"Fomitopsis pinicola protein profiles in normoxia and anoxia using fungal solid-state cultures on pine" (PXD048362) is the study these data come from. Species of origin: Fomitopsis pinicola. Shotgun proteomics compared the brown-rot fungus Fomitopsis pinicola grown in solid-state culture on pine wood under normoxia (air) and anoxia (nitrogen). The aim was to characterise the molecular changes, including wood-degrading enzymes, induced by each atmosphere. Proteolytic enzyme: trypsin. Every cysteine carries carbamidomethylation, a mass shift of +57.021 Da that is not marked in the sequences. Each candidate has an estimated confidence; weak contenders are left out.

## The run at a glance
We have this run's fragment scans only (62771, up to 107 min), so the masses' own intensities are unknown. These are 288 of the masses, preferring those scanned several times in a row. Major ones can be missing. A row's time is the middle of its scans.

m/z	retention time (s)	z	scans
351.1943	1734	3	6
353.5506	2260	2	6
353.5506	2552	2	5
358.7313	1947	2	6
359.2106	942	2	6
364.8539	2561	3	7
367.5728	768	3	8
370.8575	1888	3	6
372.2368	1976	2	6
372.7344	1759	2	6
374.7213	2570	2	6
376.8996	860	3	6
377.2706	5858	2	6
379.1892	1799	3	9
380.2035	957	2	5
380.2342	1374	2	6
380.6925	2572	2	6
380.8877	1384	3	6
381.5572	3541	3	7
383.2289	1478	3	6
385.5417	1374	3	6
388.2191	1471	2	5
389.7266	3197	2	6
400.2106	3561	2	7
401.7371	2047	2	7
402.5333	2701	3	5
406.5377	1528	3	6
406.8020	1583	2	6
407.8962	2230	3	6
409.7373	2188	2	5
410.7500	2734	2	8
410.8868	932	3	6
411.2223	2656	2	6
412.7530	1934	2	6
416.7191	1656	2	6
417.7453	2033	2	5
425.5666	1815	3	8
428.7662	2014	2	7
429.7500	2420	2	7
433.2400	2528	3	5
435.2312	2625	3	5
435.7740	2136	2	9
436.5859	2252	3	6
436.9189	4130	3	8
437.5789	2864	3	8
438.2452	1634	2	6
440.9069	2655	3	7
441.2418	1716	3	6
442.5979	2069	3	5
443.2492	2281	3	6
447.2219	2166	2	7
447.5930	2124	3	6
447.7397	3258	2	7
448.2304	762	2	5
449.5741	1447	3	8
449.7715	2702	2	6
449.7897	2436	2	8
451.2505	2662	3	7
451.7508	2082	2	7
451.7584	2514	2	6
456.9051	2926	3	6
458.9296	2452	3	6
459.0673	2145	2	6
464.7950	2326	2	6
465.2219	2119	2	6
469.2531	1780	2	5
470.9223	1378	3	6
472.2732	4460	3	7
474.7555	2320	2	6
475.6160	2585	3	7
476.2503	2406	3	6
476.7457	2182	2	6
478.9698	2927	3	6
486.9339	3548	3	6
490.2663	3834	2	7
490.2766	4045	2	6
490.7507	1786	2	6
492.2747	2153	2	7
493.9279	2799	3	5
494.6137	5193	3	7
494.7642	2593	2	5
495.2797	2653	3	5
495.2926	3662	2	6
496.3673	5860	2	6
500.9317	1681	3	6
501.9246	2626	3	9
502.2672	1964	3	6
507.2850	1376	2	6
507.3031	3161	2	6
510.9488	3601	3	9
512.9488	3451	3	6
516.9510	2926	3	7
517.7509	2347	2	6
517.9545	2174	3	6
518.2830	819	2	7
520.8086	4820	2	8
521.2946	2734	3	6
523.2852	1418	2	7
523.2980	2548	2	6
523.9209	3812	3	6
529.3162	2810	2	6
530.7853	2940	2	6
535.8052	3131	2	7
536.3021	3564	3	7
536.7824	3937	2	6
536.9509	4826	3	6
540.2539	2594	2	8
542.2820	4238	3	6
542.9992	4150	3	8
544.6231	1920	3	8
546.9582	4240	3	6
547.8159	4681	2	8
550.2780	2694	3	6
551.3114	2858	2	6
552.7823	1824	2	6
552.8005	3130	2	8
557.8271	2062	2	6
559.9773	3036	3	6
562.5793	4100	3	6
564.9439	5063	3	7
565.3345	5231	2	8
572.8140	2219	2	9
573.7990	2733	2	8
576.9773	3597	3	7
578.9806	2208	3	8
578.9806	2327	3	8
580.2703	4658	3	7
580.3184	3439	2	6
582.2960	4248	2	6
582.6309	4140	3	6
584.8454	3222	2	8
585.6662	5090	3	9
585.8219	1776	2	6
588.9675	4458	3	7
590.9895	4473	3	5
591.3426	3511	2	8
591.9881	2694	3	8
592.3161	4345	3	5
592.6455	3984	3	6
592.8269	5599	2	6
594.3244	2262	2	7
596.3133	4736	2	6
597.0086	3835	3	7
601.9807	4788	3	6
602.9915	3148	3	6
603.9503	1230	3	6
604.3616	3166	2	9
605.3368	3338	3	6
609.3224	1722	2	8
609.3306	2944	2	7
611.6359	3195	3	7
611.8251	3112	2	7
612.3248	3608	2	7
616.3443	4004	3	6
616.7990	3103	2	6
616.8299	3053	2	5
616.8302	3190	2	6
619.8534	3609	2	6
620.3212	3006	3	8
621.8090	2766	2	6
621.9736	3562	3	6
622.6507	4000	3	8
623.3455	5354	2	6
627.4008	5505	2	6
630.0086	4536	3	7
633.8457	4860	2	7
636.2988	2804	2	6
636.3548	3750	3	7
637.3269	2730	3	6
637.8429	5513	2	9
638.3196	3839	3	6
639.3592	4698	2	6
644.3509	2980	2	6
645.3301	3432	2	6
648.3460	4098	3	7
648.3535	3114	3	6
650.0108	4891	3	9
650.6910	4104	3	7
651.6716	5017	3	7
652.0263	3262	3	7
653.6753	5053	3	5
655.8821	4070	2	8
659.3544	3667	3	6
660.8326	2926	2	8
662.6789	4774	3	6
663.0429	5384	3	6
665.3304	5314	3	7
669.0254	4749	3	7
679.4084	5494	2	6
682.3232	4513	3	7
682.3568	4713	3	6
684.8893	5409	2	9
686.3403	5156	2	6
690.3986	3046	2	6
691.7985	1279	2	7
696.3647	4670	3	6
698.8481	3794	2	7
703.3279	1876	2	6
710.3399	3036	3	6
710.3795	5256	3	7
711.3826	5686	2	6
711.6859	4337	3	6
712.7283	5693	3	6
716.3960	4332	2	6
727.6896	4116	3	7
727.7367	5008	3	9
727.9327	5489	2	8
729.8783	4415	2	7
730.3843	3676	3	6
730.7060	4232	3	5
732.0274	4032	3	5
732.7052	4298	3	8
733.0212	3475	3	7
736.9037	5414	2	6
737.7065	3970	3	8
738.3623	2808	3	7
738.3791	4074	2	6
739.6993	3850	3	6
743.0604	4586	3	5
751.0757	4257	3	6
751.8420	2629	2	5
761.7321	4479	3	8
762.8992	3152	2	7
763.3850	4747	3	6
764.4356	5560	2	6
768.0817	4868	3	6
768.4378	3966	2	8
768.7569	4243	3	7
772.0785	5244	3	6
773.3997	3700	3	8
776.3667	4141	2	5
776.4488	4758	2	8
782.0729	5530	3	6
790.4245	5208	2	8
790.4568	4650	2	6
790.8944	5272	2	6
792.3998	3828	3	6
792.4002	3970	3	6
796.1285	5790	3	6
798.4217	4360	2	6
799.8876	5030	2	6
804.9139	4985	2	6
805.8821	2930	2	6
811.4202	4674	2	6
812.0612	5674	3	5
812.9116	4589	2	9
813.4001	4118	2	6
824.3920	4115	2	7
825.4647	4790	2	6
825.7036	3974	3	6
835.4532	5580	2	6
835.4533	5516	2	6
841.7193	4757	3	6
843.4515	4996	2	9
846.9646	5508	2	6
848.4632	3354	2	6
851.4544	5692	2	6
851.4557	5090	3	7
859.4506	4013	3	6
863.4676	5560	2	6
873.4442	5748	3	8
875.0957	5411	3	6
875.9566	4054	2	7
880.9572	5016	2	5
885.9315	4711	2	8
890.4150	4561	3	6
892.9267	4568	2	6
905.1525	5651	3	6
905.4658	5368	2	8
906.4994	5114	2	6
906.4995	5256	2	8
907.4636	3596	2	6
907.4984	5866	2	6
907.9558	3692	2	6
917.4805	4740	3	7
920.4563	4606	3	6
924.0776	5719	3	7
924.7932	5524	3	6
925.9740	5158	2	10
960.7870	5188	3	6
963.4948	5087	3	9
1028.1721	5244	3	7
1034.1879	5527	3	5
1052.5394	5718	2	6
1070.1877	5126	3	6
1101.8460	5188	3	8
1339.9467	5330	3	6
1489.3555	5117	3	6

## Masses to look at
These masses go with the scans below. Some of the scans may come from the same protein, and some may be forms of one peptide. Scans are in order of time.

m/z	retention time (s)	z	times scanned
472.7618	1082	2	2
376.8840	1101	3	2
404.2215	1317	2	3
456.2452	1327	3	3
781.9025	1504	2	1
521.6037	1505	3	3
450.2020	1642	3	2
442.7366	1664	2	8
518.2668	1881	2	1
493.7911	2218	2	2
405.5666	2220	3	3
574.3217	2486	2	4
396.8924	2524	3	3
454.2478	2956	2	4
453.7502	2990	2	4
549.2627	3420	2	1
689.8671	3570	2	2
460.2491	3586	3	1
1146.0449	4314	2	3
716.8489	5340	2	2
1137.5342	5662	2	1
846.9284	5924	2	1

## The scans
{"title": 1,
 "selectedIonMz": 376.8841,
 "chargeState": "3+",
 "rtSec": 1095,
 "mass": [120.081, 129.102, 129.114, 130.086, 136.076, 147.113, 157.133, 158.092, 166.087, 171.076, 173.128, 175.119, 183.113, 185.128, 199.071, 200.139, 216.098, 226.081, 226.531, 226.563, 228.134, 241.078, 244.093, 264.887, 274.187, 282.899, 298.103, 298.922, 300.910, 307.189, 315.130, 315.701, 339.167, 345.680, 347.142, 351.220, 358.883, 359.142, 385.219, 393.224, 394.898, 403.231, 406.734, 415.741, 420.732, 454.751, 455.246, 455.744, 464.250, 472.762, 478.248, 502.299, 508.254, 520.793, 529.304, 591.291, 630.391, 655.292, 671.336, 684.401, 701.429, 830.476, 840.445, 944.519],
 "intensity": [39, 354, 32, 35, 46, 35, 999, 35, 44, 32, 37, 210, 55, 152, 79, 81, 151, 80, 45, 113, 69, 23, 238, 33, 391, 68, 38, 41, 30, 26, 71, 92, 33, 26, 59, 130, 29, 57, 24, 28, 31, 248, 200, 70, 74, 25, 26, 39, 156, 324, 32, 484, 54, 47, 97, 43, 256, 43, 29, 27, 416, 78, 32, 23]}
What it could be: {"ALNEAKVEVR": "very high, 99%"}
Source protein: Glucose-6-phosphate 1-dehydrogenase (FOMPIDRAFT_1025831, S8F9M8, Fomitopsis schrenkii)
Peaks accounted for: imm R = 129.11, a2 = 157.13, y1-17 = 158.09, y1 = 175.12, b2 = 185.13, internal AK = 200.14, internal NE-28 = 216.10, internal NE-18 = 226.08, internal LN = 228.13, internal NE = 244.09, y2 = 274.19, y5-17^2 = 307.19, internal NEA = 315.13, y5^2 = 315.70, y6^2 = 351.22, y3-18 = 385.22, y3 = 403.23, y7-18^2 = 406.73, y7^2 = 415.74, y8-17^2 = 464.25, y8^2 = 472.76, y4 = 502.30, y9-17^2 = 520.79, y9^2 = 529.30, y5 = 630.39, y6-17 = 684.40, y6 = 701.43, y7 = 830.48, y8 = 944.52

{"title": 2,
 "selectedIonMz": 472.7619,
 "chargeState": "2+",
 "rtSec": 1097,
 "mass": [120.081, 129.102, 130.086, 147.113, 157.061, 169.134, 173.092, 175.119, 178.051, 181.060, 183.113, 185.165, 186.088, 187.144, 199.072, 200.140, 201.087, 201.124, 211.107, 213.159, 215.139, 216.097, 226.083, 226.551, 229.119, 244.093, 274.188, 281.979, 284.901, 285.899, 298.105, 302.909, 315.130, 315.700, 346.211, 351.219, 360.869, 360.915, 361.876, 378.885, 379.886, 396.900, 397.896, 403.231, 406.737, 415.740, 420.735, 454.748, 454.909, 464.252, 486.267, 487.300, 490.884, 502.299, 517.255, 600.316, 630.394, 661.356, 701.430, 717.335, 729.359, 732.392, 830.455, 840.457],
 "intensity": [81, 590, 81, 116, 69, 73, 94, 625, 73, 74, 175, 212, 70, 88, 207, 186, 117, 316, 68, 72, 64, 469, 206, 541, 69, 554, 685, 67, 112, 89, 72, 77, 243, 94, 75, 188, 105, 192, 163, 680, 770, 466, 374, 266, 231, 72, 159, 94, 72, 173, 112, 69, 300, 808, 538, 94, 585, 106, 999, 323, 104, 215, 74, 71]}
Against scan 1, the neutral mass is about 184.12 Da lighter. Recurring here: scan 1's y2, y3, y4, y5, y5^2, y6, y6^2 and y7^2.
What it could be: {"NEAKVEVR": "very high, 99%"}
Source protein: Glucose-6-phosphate 1-dehydrogenase (FOMPIDRAFT_1025831, S8F9M8, Fomitopsis schrenkii)
Peaks accounted for: internal EA-28 = 173.09, y1 = 175.12, internal AK = 200.14, internal EA = 201.09, internal VE-28 = 201.12, internal VE-18 = 211.11, a2 = 216.10, b2-18 = 226.08, internal VE = 229.12, b2 = 244.09, y2 = 274.19, b3-17 = 298.11, b3 = 315.13, y5^2 = 315.70, y6^2 = 351.22, y3 = 403.23, y7-18^2 = 406.74, y7^2 = 415.74, p-17^2 = 464.25, y4 = 502.30, y5 = 630.39, y6 = 701.43

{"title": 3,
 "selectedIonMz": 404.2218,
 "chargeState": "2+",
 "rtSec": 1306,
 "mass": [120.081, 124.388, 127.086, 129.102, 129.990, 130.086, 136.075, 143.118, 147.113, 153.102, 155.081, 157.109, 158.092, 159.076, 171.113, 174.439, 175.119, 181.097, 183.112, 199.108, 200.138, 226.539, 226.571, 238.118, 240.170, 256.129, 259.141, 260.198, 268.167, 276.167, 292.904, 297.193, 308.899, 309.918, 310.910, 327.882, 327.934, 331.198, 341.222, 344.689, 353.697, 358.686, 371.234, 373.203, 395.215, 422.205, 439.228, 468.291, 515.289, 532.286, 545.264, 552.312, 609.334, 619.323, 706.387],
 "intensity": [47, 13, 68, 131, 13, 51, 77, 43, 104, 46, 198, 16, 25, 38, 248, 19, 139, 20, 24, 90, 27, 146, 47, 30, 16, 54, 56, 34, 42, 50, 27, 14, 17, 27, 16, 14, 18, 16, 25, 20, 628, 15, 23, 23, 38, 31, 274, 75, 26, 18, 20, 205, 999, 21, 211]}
What it could be: {"TPGLYTR": "very high, 99%"}
Source protein: Glucose-6-phosphate 1-dehydrogenase (FOMPIDRAFT_1025831, S8F9M8, Fomitopsis schrenkii)
Peaks accounted for: internal PG-28 = 127.09, imm Y = 136.08, internal PG = 155.08, y1-18 = 157.11, y1-17 = 158.09, a2 = 171.11, y1 = 175.12, b2-18 = 181.10, b2 = 199.11, b3-18 = 238.12, b3 = 256.13, y2-17 = 259.14, internal PGL = 268.17, y2 = 276.17, y6-18^2 = 344.69, y6^2 = 353.70, p-18^2 = 395.22, y3-17 = 422.21, y3 = 439.23, y4 = 552.31, y5 = 609.33, y6 = 706.39

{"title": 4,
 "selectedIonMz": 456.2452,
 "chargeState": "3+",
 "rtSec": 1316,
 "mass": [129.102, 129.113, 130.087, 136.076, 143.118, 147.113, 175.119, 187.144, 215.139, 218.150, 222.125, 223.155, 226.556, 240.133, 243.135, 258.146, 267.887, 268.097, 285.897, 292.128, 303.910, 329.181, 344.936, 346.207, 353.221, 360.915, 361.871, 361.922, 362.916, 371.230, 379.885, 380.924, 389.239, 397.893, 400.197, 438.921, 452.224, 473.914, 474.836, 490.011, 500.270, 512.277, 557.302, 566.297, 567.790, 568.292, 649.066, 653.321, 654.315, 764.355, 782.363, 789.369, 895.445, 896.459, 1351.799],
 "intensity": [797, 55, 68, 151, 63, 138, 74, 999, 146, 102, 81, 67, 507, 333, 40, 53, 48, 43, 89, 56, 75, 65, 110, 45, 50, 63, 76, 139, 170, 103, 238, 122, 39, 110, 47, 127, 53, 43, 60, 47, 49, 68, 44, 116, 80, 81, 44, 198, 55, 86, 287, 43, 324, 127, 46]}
What it could be: {"TLEKIESGYQAK": "very high, 99%"}
Source protein: Glucose-6-phosphate 1-dehydrogenase (FOMPIDRAFT_1025831, S8F9M8, Fomitopsis schrenkii)
Peaks accounted for: y1-18 = 129.10, y1-17 = 130.09, imm Y = 136.08, y1 = 147.11, a2 = 187.14, b2 = 215.14, y2 = 218.15, internal EK-18 = 240.13, internal LE = 243.14, internal EK = 258.15, internal YQ = 292.13, y3-17 = 329.18, y3 = 346.21, internal LEK-18 = 353.22, internal LEK = 371.23, internal EKIE = 500.27, y9^2 = 512.28, y5 = 566.30, y10-18^2 = 567.79, y10-17^2 = 568.29, y6 = 653.32, y7-18 = 764.36, y7 = 782.36, y8 = 895.45

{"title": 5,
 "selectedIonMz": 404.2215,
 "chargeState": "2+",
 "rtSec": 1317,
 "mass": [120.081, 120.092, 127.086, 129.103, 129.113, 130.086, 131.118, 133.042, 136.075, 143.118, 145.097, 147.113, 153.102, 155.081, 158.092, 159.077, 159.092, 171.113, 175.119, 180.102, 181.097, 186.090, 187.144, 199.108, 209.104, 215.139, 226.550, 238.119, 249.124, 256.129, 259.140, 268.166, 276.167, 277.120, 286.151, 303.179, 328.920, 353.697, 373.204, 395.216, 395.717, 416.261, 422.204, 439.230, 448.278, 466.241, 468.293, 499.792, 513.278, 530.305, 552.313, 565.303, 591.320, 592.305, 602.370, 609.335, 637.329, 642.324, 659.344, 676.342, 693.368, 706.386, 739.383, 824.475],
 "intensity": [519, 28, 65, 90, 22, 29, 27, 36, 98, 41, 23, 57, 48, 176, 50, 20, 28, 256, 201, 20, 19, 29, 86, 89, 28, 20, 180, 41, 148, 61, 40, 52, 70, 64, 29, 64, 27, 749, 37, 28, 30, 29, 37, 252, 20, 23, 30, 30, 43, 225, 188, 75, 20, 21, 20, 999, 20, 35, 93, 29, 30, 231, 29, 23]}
The same precursor as scan 3 and at about the same time. Recurring here: scan 3's b3, y1, y2, y3, y4, y5, y6 and y6^2.
What it could be: {"TPGLYTR": "very high, 99%"}
Source protein: Glucose-6-phosphate 1-dehydrogenase (FOMPIDRAFT_1025831, S8F9M8, Fomitopsis schrenkii)
Peaks accounted for: internal PG-28 = 127.09, imm R = 129.11, imm Y = 136.08, internal PG = 155.08, y1-17 = 158.09, a2 = 171.11, y1 = 175.12, b2-18 = 181.10, b2 = 199.11, b3-18 = 238.12, b3 = 256.13, y2-17 = 259.14, internal PGL = 268.17, y2 = 276.17, y6^2 = 353.70, p-18^2 = 395.22, y3-17 = 422.20, y3 = 439.23, y4 = 552.31, y5-18 = 591.32, y5-17 = 592.31, y5 = 609.34, y6 = 706.39

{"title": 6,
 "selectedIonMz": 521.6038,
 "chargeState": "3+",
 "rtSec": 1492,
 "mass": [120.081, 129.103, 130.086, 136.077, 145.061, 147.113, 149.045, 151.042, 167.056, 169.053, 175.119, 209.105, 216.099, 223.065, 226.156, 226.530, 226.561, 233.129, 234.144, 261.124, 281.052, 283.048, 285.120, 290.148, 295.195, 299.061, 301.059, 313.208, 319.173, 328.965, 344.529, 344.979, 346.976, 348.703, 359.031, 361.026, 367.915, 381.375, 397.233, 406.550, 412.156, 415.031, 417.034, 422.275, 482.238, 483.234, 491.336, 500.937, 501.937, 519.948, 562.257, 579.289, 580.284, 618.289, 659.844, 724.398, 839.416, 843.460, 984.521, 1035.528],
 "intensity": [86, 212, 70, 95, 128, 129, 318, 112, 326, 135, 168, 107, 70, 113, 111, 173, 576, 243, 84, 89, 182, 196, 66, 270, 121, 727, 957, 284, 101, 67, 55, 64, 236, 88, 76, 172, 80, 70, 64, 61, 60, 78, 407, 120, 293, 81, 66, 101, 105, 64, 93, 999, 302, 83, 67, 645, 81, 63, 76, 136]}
What it could be: {"SGASPKPVPYPYGSR": "very high, 99%"}
Source protein: Glucose-6-phosphate 1-dehydrogenase (FOMPIDRAFT_1025831, S8F9M8, Fomitopsis schrenkii)
Peaks accounted for: imm Y = 136.08, b2 = 145.06, y1 = 175.12, b3 = 216.10, b4-18 = 285.12, y5^2 = 290.15, y3 = 319.17, internal PKPV = 422.28, y4 = 482.24, y5-17 = 562.26, y5 = 579.29, b8 = 724.40, y7 = 839.42, b10 = 984.52, y9 = 1035.53

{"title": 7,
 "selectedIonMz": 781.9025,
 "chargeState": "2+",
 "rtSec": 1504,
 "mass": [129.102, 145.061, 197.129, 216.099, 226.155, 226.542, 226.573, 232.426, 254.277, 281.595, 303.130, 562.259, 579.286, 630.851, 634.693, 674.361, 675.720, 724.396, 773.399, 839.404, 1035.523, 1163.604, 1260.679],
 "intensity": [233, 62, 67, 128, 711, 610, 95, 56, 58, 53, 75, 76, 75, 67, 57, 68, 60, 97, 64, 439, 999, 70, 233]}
Same neutral mass as scan 6, at another charge and at about the same time. Recurring here: that scan's b2, b3, b8, y5, y7 and y9.
What it could be: {"SGASPKPVPYPYGSR": "very high, 99%"}
Source protein: Glucose-6-phosphate 1-dehydrogenase (FOMPIDRAFT_1025831, S8F9M8, Fomitopsis schrenkii)
Peaks accounted for: b2 = 145.06, internal PV = 197.13, b3 = 216.10, internal PK = 226.16, b4 = 303.13, y5-17 = 562.26, y5 = 579.29, y11^2 = 630.85, y12^2 = 674.36, b8 = 724.40, p-17^2 = 773.40, y7 = 839.40, y9 = 1035.52, y10 = 1163.60, y11 = 1260.68

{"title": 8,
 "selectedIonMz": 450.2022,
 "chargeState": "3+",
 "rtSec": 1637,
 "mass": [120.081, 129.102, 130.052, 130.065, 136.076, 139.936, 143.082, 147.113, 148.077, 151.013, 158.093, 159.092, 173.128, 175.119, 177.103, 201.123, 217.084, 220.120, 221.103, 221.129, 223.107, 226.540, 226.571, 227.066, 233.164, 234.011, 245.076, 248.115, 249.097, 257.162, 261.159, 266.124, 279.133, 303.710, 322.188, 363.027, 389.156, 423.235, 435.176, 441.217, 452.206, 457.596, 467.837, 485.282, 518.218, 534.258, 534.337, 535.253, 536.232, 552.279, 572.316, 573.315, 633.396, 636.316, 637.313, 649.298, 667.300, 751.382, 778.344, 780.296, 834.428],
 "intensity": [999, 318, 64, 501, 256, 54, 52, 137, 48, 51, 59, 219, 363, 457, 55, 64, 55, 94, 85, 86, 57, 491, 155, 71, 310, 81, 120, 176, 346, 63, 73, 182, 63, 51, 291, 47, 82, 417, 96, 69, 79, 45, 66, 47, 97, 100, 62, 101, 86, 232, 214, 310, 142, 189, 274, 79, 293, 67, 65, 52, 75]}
What it could be: {"QHWTEDETFR": "very high, 99%"}
Source protein: Glucose-6-phosphate 1-dehydrogenase (FOMPIDRAFT_1025831, S8F9M8, Fomitopsis schrenkii)
Peaks accounted for: imm F = 120.08, y1-17 = 158.09, imm W = 159.09, y1 = 175.12, internal ED-18 = 227.07, internal ED = 245.08, b2-18 = 248.12, b2-17 = 249.10, b2 = 266.12, y2 = 322.19, y3 = 423.24, b3-17 = 435.18, b3 = 452.21, y4-18 = 534.26, y4-17 = 535.25, b4-17 = 536.23, y4 = 552.28, y5-18 = 649.30, y5 = 667.30, y6-18 = 778.34, b6-17 = 780.30

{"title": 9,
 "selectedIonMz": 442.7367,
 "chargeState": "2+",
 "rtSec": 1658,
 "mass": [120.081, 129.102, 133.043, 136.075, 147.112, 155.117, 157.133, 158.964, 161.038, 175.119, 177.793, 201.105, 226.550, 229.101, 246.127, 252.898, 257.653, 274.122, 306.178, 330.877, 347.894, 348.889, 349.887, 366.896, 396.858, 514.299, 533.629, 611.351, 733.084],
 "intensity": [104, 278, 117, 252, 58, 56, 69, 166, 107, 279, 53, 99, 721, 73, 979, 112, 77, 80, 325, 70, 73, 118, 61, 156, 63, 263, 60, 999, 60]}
What it could be: {"CIPPIER": "moderate, 80%", "something unlisted": "very low, 20%"}
Source protein: Glucose-6-phosphate 1-dehydrogenase (FOMPIDRAFT_1025831, S8F9M8, Fomitopsis schrenkii), if the peptide is right
Peaks accounted for: a1 = 133.04, y1 = 175.12, a2 = 246.13, y4^2 = 257.65, b2 = 274.12, y5^2 = 306.18, y4 = 514.30, y5 = 611.35

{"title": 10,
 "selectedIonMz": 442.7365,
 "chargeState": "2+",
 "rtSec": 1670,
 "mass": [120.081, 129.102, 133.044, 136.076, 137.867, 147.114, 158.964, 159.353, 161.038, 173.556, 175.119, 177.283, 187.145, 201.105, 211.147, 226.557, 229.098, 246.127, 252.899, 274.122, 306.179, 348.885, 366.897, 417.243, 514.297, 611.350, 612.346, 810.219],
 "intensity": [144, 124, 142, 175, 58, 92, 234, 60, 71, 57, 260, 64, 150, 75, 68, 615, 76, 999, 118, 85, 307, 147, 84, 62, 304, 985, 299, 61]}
What it could be: {"CIPPIER": "very high, 98%"}
Source protein: Glucose-6-phosphate 1-dehydrogenase (FOMPIDRAFT_1025831, S8F9M8, Fomitopsis schrenkii)
Peaks accounted for: a1 = 133.04, y1 = 175.12, a2 = 246.13, b2 = 274.12, y5^2 = 306.18, y3 = 417.24, y4 = 514.30, y5 = 611.35

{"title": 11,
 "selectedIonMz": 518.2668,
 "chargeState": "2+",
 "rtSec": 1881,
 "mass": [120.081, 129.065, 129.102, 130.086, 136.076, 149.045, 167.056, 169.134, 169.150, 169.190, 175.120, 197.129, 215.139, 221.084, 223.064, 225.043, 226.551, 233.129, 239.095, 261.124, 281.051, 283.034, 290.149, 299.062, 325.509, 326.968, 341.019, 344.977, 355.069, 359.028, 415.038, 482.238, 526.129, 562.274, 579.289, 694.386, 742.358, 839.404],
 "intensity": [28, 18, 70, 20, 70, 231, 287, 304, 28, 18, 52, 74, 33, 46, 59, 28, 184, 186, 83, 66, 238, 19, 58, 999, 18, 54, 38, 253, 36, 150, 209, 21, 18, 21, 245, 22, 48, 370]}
Against scan 6, the neutral mass is about 527.27 Da lighter. Recurring here: that scan's y1, y4, y5, y5^2 and y7. Shifted by that mass: scan 6's b8 to 197.13 (b2 here).
What it could be: {"PVPYPYGSR": "very high, 99%"}
Source protein: Glucose-6-phosphate 1-dehydrogenase (FOMPIDRAFT_1025831, S8F9M8, Fomitopsis schrenkii)
Peaks accounted for: imm Y = 136.08, a2 = 169.13, y1 = 175.12, b2 = 197.13, y5^2 = 290.15, y4 = 482.24, y5 = 579.29, y6 = 742.36, y7 = 839.40

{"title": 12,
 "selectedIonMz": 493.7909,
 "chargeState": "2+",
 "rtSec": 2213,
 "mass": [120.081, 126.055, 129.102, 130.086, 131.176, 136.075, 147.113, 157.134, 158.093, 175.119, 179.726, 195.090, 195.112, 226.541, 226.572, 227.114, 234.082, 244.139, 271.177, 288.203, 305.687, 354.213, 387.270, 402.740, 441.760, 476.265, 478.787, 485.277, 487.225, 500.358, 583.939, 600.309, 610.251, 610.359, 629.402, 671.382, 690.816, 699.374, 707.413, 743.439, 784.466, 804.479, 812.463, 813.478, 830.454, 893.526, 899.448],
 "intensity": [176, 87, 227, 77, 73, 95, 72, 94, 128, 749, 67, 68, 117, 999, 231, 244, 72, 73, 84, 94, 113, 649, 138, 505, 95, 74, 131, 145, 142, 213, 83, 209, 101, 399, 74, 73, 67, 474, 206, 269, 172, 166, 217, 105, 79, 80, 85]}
What it could be: {"SRNELVIR": "very high, 99%"}
Source protein: Glucose-6-phosphate 1-dehydrogenase (FOMPIDRAFT_1025831, S8F9M8, Fomitopsis schrenkii)
Peaks accounted for: y1-17 = 158.09, y1 = 175.12, b2-17 = 227.11, b2 = 244.14, y2-17 = 271.18, y2 = 288.20, y3 = 387.27, y7-17^2 = 441.76, p-17^2 = 485.28, b4 = 487.23, y4 = 500.36, b5 = 600.31, y5 = 629.40, a6 = 671.38, b6 = 699.37, y6 = 743.44, a7 = 784.47, b7 = 812.46

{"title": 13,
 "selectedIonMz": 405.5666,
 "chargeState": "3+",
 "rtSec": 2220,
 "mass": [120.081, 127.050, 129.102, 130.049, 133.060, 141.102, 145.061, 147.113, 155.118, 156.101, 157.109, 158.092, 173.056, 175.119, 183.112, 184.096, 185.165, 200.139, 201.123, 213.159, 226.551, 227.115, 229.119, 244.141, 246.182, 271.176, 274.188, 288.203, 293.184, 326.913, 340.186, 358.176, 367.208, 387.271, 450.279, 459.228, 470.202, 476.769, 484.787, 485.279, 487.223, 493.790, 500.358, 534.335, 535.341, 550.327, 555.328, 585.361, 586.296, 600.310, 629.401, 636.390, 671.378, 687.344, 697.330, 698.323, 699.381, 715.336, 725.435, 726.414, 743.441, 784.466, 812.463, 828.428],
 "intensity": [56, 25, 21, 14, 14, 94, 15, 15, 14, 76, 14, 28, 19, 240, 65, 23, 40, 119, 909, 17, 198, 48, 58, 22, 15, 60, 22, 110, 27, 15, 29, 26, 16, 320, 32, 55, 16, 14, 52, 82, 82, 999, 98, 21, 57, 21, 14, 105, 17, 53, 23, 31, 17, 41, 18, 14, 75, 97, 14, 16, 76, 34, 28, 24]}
Against scan 12, the neutral mass is about 228.11 Da heavier. Shared peaks include that scan's y1, y2, y3, y4, y5 and y6. Shifted by that mass: that scan's b4 to 715.34 (b6 here), b5 to 828.43 (b7 here).
What it could be: {"DISRNELVIR": "very high, 99%"}
Source protein: Glucose-6-phosphate 1-dehydrogenase (FOMPIDRAFT_1025831, S8F9M8, Fomitopsis schrenkii)
Peaks accounted for: y1-18 = 157.11, y1-17 = 158.09, y1 = 175.12, internal LV-28 = 185.17, a2 = 201.12, internal LV = 213.16, b2 = 229.12, internal SR = 244.14, y2-17 = 271.18, y2 = 288.20, b6^2 = 358.18, y3 = 387.27, y7^2 = 450.28, y8-18^2 = 484.79, y8-17^2 = 485.28, y8^2 = 493.79, y4 = 500.36, y9^2 = 550.33, b5 = 586.30, y5 = 629.40, a6 = 687.34, b6-18 = 697.33, b6-17 = 698.32, b6 = 715.34, y6-18 = 725.44, y6-17 = 726.41, y6 = 743.44, b7 = 828.43

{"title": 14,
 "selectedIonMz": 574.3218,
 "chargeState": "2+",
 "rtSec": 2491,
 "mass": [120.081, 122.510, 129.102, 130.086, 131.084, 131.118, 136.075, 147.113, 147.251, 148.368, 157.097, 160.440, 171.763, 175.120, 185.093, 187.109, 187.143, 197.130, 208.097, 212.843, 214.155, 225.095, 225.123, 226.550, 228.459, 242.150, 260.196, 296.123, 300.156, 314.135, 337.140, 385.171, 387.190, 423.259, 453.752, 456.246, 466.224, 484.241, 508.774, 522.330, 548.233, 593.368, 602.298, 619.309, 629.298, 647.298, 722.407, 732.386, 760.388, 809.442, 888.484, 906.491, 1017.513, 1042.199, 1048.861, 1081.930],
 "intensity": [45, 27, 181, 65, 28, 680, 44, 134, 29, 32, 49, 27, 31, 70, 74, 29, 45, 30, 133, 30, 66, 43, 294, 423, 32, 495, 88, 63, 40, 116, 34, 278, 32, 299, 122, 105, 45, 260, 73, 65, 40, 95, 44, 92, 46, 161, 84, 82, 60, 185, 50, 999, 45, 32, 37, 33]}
What it could be: {"IQPSEAVYLK": "very high, 99%"}
Source protein: Glucose-6-phosphate 1-dehydrogenase (FOMPIDRAFT_1025831, S8F9M8, Fomitopsis schrenkii)
Peaks accounted for: y1-18 = 129.10, y1-17 = 130.09, imm Y = 136.08, y1 = 147.11, internal PS-28 = 157.10, internal PS = 185.09, a2 = 214.16, b2-17 = 225.12, b2 = 242.15, y2 = 260.20, internal PSE-18 = 296.12, internal EAV = 300.16, internal PSE = 314.14, internal PSEA = 385.17, internal SEAV = 387.19, y3 = 423.26, y8^2 = 453.75, internal PSEAV = 484.24, y9-18^2 = 508.77, y4 = 522.33, y5 = 593.37, y6 = 722.41, y7 = 809.44, y8-18 = 888.48, y8 = 906.49, y9-17 = 1017.51

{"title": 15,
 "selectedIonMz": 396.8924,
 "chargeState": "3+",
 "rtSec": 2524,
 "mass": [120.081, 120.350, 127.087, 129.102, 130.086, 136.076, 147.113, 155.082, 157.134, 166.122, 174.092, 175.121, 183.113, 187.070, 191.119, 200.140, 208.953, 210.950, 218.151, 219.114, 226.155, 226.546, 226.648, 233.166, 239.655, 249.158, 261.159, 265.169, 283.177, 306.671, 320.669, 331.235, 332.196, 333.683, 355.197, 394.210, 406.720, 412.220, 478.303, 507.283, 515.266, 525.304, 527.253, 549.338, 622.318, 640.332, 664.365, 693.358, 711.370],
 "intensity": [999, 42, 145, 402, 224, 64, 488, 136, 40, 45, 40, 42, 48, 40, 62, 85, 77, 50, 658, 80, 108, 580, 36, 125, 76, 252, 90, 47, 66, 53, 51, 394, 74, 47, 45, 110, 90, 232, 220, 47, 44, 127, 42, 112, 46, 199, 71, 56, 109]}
What it could be: {"GPKELDAFIAK": "very high, 99%"}
Source protein: Glucose-6-phosphate 1-dehydrogenase (FOMPIDRAFT_1025831, S8F9M8, Fomitopsis schrenkii)
Peaks accounted for: imm F = 120.08, a2 = 127.09, y1-18 = 129.10, y1-17 = 130.09, y1 = 147.11, b2 = 155.08, y3^2 = 166.12, internal DA = 187.07, internal AF-28 = 191.12, y2-18 = 200.14, y2 = 218.15, internal AF = 219.11, internal PK = 226.16, internal FI-28 = 233.17, y4^2 = 239.66, internal FI = 261.16, b3-18 = 265.17, b3 = 283.18, b6^2 = 320.67, y3 = 331.24, internal AFI = 332.20, internal PKE = 355.20, b4-18 = 394.21, b4 = 412.22, y4 = 478.30, b5 = 525.30, y5 = 549.34, b6-18 = 622.32, b6 = 640.33, y6 = 664.37, b7-18 = 693.36, b7 = 711.37

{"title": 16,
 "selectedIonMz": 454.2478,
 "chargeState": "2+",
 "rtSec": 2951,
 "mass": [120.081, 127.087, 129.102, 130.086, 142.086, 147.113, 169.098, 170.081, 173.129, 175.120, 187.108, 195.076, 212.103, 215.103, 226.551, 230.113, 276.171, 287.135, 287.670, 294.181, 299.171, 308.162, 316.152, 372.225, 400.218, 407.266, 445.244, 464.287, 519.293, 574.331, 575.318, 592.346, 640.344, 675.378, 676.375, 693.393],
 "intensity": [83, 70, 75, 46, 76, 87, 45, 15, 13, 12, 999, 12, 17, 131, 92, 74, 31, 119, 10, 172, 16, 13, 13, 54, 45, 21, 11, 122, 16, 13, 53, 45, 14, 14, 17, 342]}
What it could be: {"DVTQGIFK": "very high, 99%"}
Source protein: Glucose-6-phosphate 1-dehydrogenase (FOMPIDRAFT_1025831, S8F9M8, Fomitopsis schrenkii)
Peaks accounted for: imm F = 120.08, y1-18 = 129.10, y1-17 = 130.09, y1 = 147.11, a2 = 187.11, internal TQ-18 = 212.10, b2 = 215.10, internal TQ = 230.11, y2-18 = 276.17, internal TQG = 287.14, y2 = 294.18, internal QGI = 299.17, b3 = 316.15, internal TQGI = 400.22, y3 = 407.27, p-18^2 = 445.24, y4 = 464.29, y5-17 = 575.32, y5 = 592.35, y6-18 = 675.38, y6 = 693.39

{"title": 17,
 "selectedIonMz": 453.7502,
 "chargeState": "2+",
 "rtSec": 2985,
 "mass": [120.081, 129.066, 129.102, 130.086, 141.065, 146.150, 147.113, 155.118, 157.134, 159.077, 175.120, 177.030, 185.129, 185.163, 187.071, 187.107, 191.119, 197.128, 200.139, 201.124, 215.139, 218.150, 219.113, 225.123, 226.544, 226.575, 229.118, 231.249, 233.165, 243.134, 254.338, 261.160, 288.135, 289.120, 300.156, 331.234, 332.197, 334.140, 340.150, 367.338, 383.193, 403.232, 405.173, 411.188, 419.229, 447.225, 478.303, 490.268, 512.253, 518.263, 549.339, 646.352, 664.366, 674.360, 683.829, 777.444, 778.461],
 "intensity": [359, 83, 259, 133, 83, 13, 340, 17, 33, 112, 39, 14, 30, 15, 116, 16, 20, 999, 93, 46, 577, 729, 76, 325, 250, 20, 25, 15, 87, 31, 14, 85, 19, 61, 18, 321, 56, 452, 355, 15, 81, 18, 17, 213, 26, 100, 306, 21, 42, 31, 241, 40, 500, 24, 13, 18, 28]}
Against scan 15, this peptide measures about 282.17 Da lighter. Recurring here: scan 15's y1, y2, y3, y4, y5 and y6. Shifted by that mass: that scan's b5 to 243.13 (b2 here).
What it could be: {"ELDAFIAK": "very high, 99%"}
Source protein: Glucose-6-phosphate 1-dehydrogenase (FOMPIDRAFT_1025831, S8F9M8, Fomitopsis schrenkii)
Peaks accounted for: imm F = 120.08, y1-18 = 129.10, y1-17 = 130.09, y1 = 147.11, internal IA-28 = 157.13, internal DA-28 = 159.08, internal IA = 185.13, internal DA = 187.07, internal AF-28 = 191.12, y2-18 = 200.14, y2-17 = 201.12, a2 = 215.14, y2 = 218.15, internal AF = 219.11, b2-18 = 225.12, internal LD = 229.12, internal FI-28 = 233.17, b2 = 243.13, internal FI = 261.16, internal LDA = 300.16, y3 = 331.23, internal AFI = 332.20, internal DAF = 334.14, b3-18 = 340.15, internal AFIA = 403.23, b4-18 = 411.19, internal LDAF = 447.23, y4 = 478.30, y5 = 549.34, y6-18 = 646.35, y6 = 664.37, y7 = 777.44

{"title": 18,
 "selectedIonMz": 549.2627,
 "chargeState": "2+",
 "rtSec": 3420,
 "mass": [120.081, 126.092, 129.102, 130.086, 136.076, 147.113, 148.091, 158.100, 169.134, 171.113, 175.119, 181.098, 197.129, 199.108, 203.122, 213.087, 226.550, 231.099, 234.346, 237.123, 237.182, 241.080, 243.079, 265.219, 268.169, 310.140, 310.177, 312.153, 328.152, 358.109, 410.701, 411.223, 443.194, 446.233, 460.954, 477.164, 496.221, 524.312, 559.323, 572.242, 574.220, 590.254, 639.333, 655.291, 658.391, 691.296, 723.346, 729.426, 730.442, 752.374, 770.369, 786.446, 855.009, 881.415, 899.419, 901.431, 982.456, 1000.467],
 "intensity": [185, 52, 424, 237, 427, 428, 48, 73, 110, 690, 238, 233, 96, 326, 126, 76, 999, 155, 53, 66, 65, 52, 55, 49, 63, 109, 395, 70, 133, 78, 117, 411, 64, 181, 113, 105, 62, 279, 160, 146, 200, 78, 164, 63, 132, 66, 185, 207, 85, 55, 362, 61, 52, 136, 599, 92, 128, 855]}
What it could be: {"PTEMDLTYK": "very high, 99%"}
Source protein: Glucose-6-phosphate 1-dehydrogenase (FOMPIDRAFT_1025831, S8F9M8, Fomitopsis schrenkii)
Peaks accounted for: y1-18 = 129.10, y1-17 = 130.09, imm Y = 136.08, y1 = 147.11, a2 = 171.11, b2-18 = 181.10, b2 = 199.11, internal TE-18 = 213.09, internal TE = 231.10, b3-18 = 310.14, y2 = 310.18, b3 = 328.15, y3 = 411.22, internal TEMD = 477.16, y4 = 524.31, b5 = 574.22, y5 = 639.33, y6-18 = 752.37, y6 = 770.37, y7-18 = 881.42, y7 = 899.42, y8-18 = 982.46, y8 = 1000.47

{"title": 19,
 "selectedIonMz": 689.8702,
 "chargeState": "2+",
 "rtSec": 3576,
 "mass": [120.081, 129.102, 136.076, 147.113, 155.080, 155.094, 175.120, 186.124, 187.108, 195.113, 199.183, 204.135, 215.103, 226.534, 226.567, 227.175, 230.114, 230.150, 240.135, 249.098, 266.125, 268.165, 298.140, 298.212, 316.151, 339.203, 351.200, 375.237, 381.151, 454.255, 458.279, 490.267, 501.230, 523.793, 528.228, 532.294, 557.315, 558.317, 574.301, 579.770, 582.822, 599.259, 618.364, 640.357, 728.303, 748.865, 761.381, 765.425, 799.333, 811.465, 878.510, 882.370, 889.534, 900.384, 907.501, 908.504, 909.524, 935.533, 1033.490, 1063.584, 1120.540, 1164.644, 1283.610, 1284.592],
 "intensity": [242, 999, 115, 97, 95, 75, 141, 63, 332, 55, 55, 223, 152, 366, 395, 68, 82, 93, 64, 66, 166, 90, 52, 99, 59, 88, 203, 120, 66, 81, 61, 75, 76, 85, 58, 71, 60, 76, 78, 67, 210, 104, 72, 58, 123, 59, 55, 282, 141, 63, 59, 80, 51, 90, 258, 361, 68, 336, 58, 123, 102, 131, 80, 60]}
Against scan 16, the neutral mass is about 471.24 Da heavier. Recurring here: that scan's b2 and b3. Shifted by that mass: scan 16's y1 to 618.36 (y5 here), y2 to 765.43 (y6 here), y3 to 878.51 (y7 here), y4 to 935.53 (y8 here), y5 to 1063.58 (y9 here).
What it could be: {"DVTQGIFKDISR": "very high, 99%"}
Source protein: Glucose-6-phosphate 1-dehydrogenase (FOMPIDRAFT_1025831, S8F9M8, Fomitopsis schrenkii)
Peaks accounted for: imm F = 120.08, y1 = 175.12, a2 = 187.11, b2 = 215.10, b3-18 = 298.14, b3 = 316.15, y3 = 375.24, y4 = 490.27, b5 = 501.23, y9-17^2 = 523.79, y9^2 = 532.29, y10-17^2 = 574.30, y10^2 = 582.82, y5 = 618.36, b7 = 761.38, y6 = 765.43, y7 = 878.51, y8 = 935.53, y9 = 1063.58, y10 = 1164.64
Apparently also in the isolation window: HQDFAEATKEPGLAFAFGK (3+), giving y1 = 147.11, y2 = 204.14, b2 = 266.13, b3 = 381.15, b5 = 599.26, b6 = 728.30, b7 = 799.33, b8 = 900.38, y9 = 907.50

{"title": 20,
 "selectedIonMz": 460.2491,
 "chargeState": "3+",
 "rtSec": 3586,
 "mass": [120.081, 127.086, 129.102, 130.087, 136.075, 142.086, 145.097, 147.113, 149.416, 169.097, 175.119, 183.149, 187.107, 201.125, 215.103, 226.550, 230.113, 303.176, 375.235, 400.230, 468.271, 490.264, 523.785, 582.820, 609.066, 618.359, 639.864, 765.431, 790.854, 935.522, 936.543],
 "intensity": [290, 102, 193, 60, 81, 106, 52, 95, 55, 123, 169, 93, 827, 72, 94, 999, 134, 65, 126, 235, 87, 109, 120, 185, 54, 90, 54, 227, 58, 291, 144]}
Same neutral mass as scan 19, at another charge and at about the same time. The peaks in common include scan 19's b2, y1, y3, y4, y5, y6, y8 and y10^2.
What it could be: {"DVTQGIFKDISR": "very high, 99%"}
Source protein: Glucose-6-phosphate 1-dehydrogenase (FOMPIDRAFT_1025831, S8F9M8, Fomitopsis schrenkii)
Peaks accounted for: imm F = 120.08, y1 = 175.12, a2 = 187.11, internal VT = 201.13, b2 = 215.10, internal TQ = 230.11, y3 = 375.24, y8^2 = 468.27, y4 = 490.26, y9-17^2 = 523.79, y10^2 = 582.82, y5 = 618.36, y6 = 765.43, y8 = 935.52

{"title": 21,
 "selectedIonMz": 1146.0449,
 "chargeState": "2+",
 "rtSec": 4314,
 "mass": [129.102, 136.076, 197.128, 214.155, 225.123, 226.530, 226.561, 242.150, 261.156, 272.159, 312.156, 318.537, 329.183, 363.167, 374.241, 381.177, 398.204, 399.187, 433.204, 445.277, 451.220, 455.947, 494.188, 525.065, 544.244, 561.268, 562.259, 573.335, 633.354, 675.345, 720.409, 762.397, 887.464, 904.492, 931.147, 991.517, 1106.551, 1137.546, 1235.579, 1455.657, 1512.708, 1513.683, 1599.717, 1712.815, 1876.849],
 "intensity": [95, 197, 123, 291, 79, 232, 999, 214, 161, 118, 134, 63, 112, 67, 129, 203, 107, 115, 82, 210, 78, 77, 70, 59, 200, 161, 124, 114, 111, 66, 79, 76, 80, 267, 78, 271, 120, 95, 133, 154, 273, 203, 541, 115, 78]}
What it could be: {"QLSSYISGGYEDSPSFQALNK": "very high, 99%"}
Source protein: Glucose-6-phosphate 1-dehydrogenase (FOMPIDRAFT_1025831, S8F9M8, Fomitopsis schrenkii)
Peaks accounted for: y1-18 = 129.10, imm Y = 136.08, a2 = 214.16, b2-17 = 225.12, b2 = 242.15, y2 = 261.16, b3-17 = 312.16, b3 = 329.18, internal SFQ = 363.17, y3 = 374.24, b4-18 = 398.20, b4-17 = 399.19, y4 = 445.28, internal LSSY = 451.22, b5-18 = 561.27, b5-17 = 562.26, y5 = 573.34, b6-17 = 675.35, y6 = 720.41, y8-17 = 887.46, y8 = 904.49, y9 = 991.52, y10 = 1106.55, p-17^2 = 1137.55, y11 = 1235.58, y13 = 1455.66, y14 = 1512.71, y15 = 1599.72, y16 = 1712.82

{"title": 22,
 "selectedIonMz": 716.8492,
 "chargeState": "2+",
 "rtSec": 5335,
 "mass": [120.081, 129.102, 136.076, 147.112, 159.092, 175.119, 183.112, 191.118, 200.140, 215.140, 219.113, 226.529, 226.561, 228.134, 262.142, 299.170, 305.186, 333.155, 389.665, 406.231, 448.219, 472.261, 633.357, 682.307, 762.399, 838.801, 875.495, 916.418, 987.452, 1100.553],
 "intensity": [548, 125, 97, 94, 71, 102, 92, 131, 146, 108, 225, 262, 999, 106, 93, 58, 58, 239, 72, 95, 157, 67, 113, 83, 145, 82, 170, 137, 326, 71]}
What it could be: {"FANIAFSSFWDK": "very high, 99%"}
Source protein: Glucose-6-phosphate 1-dehydrogenase (FOMPIDRAFT_1025831, S8F9M8, Fomitopsis schrenkii)
Peaks accounted for: imm F = 120.08, y1-18 = 129.10, y1 = 147.11, imm W = 159.09, a2 = 191.12, internal NI-28 = 200.14, b2 = 219.11, internal NI = 228.13, y2 = 262.14, internal ANI = 299.17, b3 = 333.16, y3 = 448.22, y5 = 682.31, y7 = 916.42, y8 = 987.45, y9 = 1100.55

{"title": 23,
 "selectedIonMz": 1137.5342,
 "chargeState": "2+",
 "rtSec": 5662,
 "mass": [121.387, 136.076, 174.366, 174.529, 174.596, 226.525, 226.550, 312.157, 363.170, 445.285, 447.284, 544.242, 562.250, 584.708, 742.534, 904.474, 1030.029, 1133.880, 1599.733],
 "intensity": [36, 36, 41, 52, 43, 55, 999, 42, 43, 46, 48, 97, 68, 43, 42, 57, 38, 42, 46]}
Against scan 21, the neutral mass is about 17.02 Da lighter. The peaks in common include that scan's y4, y8 and y15. Moved by the same mass: scan 21's b3 to 312.16.
What it could be: {"[-17.0265]-QLSSYISGGYEDSPSFQALNK": "high, 90%"}
Source protein: Glucose-6-phosphate 1-dehydrogenase (FOMPIDRAFT_1025831, S8F9M8, Fomitopsis schrenkii)
Peaks accounted for: imm Y = 136.08, b3 = 312.16, internal SFQ = 363.17, y4 = 445.29, b5-18 = 544.24, b5 = 562.25, y8 = 904.47, y15 = 1599.73

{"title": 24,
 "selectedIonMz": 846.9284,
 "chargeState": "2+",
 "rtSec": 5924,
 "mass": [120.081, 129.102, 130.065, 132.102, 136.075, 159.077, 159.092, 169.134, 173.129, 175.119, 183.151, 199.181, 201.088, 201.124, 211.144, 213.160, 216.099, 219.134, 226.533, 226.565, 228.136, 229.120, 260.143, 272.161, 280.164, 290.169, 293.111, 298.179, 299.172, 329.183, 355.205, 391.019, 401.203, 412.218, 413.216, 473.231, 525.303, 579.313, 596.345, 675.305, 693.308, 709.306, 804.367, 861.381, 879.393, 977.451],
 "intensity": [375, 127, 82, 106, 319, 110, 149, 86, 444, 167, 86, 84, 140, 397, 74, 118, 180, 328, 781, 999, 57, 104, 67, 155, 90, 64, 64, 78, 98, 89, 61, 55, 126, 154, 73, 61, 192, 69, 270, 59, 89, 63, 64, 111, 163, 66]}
What it could be: {"TVAEYEWPVTNLASL": "very high, 99%"}
Source protein: Glucose-6-phosphate 1-dehydrogenase (FOMPIDRAFT_1025831, S8F9M8, Fomitopsis schrenkii)
Peaks accounted for: y1 = 132.10, imm Y = 136.08, imm W = 159.09, a2 = 173.13, b2 = 201.12, y2 = 219.13, b3 = 272.16, y3 = 290.17, internal NLA = 299.17, internal TNL = 329.18, b4 = 401.20, internal PVTN = 412.22, internal PVTNL = 525.30, internal PVTNLA = 596.35, b6-18 = 675.31, b6 = 693.31, b7-18 = 861.38, b7 = 879.39

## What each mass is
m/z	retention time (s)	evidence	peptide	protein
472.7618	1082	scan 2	NEAKVEVR	Glucose-6-phosphate 1-dehydrogenase (S8F9M8)
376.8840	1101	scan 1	ALNEAKVEVR	Glucose-6-phosphate 1-dehydrogenase (S8F9M8)
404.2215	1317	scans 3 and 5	TPGLYTR	Glucose-6-phosphate 1-dehydrogenase (S8F9M8)
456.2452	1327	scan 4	TLEKIESGYQAK	Glucose-6-phosphate 1-dehydrogenase (S8F9M8)
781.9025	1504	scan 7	SGASPKPVPYPYGSR	Glucose-6-phosphate 1-dehydrogenase (S8F9M8)
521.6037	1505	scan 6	SGASPKPVPYPYGSR	Glucose-6-phosphate 1-dehydrogenase (S8F9M8)
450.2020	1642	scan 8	QHWTEDETFR	Glucose-6-phosphate 1-dehydrogenase (S8F9M8)
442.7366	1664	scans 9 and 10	CIPPIER	Glucose-6-phosphate 1-dehydrogenase (S8F9M8)
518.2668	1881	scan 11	PVPYPYGSR	Glucose-6-phosphate 1-dehydrogenase (S8F9M8)
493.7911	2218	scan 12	SRNELVIR	Glucose-6-phosphate 1-dehydrogenase (S8F9M8)
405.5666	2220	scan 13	DISRNELVIR	Glucose-6-phosphate 1-dehydrogenase (S8F9M8)
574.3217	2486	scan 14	IQPSEAVYLK	Glucose-6-phosphate 1-dehydrogenase (S8F9M8)
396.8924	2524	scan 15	GPKELDAFIAK	Glucose-6-phosphate 1-dehydrogenase (S8F9M8)
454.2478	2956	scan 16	DVTQGIFK	Glucose-6-phosphate 1-dehydrogenase (S8F9M8)
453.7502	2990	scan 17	ELDAFIAK	Glucose-6-phosphate 1-dehydrogenase (S8F9M8)
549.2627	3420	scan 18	PTEMDLTYK	Glucose-6-phosphate 1-dehydrogenase (S8F9M8)
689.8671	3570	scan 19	DVTQGIFKDISR	Glucose-6-phosphate 1-dehydrogenase (S8F9M8)
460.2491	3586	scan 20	DVTQGIFKDISR	Glucose-6-phosphate 1-dehydrogenase (S8F9M8)
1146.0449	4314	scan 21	QLSSYISGGYEDSPSFQALNK	Glucose-6-phosphate 1-dehydrogenase (S8F9M8)
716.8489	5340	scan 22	FANIAFSSFWDK	Glucose-6-phosphate 1-dehydrogenase (S8F9M8)
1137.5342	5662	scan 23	[-17.0265]-QLSSYISGGYEDSPSFQALNK	Glucose-6-phosphate 1-dehydrogenase (S8F9M8)
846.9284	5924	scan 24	TVAEYEWPVTNLASL	Glucose-6-phosphate 1-dehydrogenase (S8F9M8)

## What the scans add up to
- Scans 1, 2, 3, 4, 5, 6, 7, 8, 10, 11, 12, 13, 14, 15, 16, 17, 18, 19, 20, 21, 22, 23 and 24: 19 peptides of Glucose-6-phosphate 1-dehydrogenase (FOMPIDRAFT_1025831, S8F9M8, Fomitopsis schrenkii). These scans cover residues 86-118, 177-186, 204-215, 282-288, 344-353, 358-385, 390-396, 399-407, 458-483 and 489-503 of its 503 residues. Scan 9 may belong here too.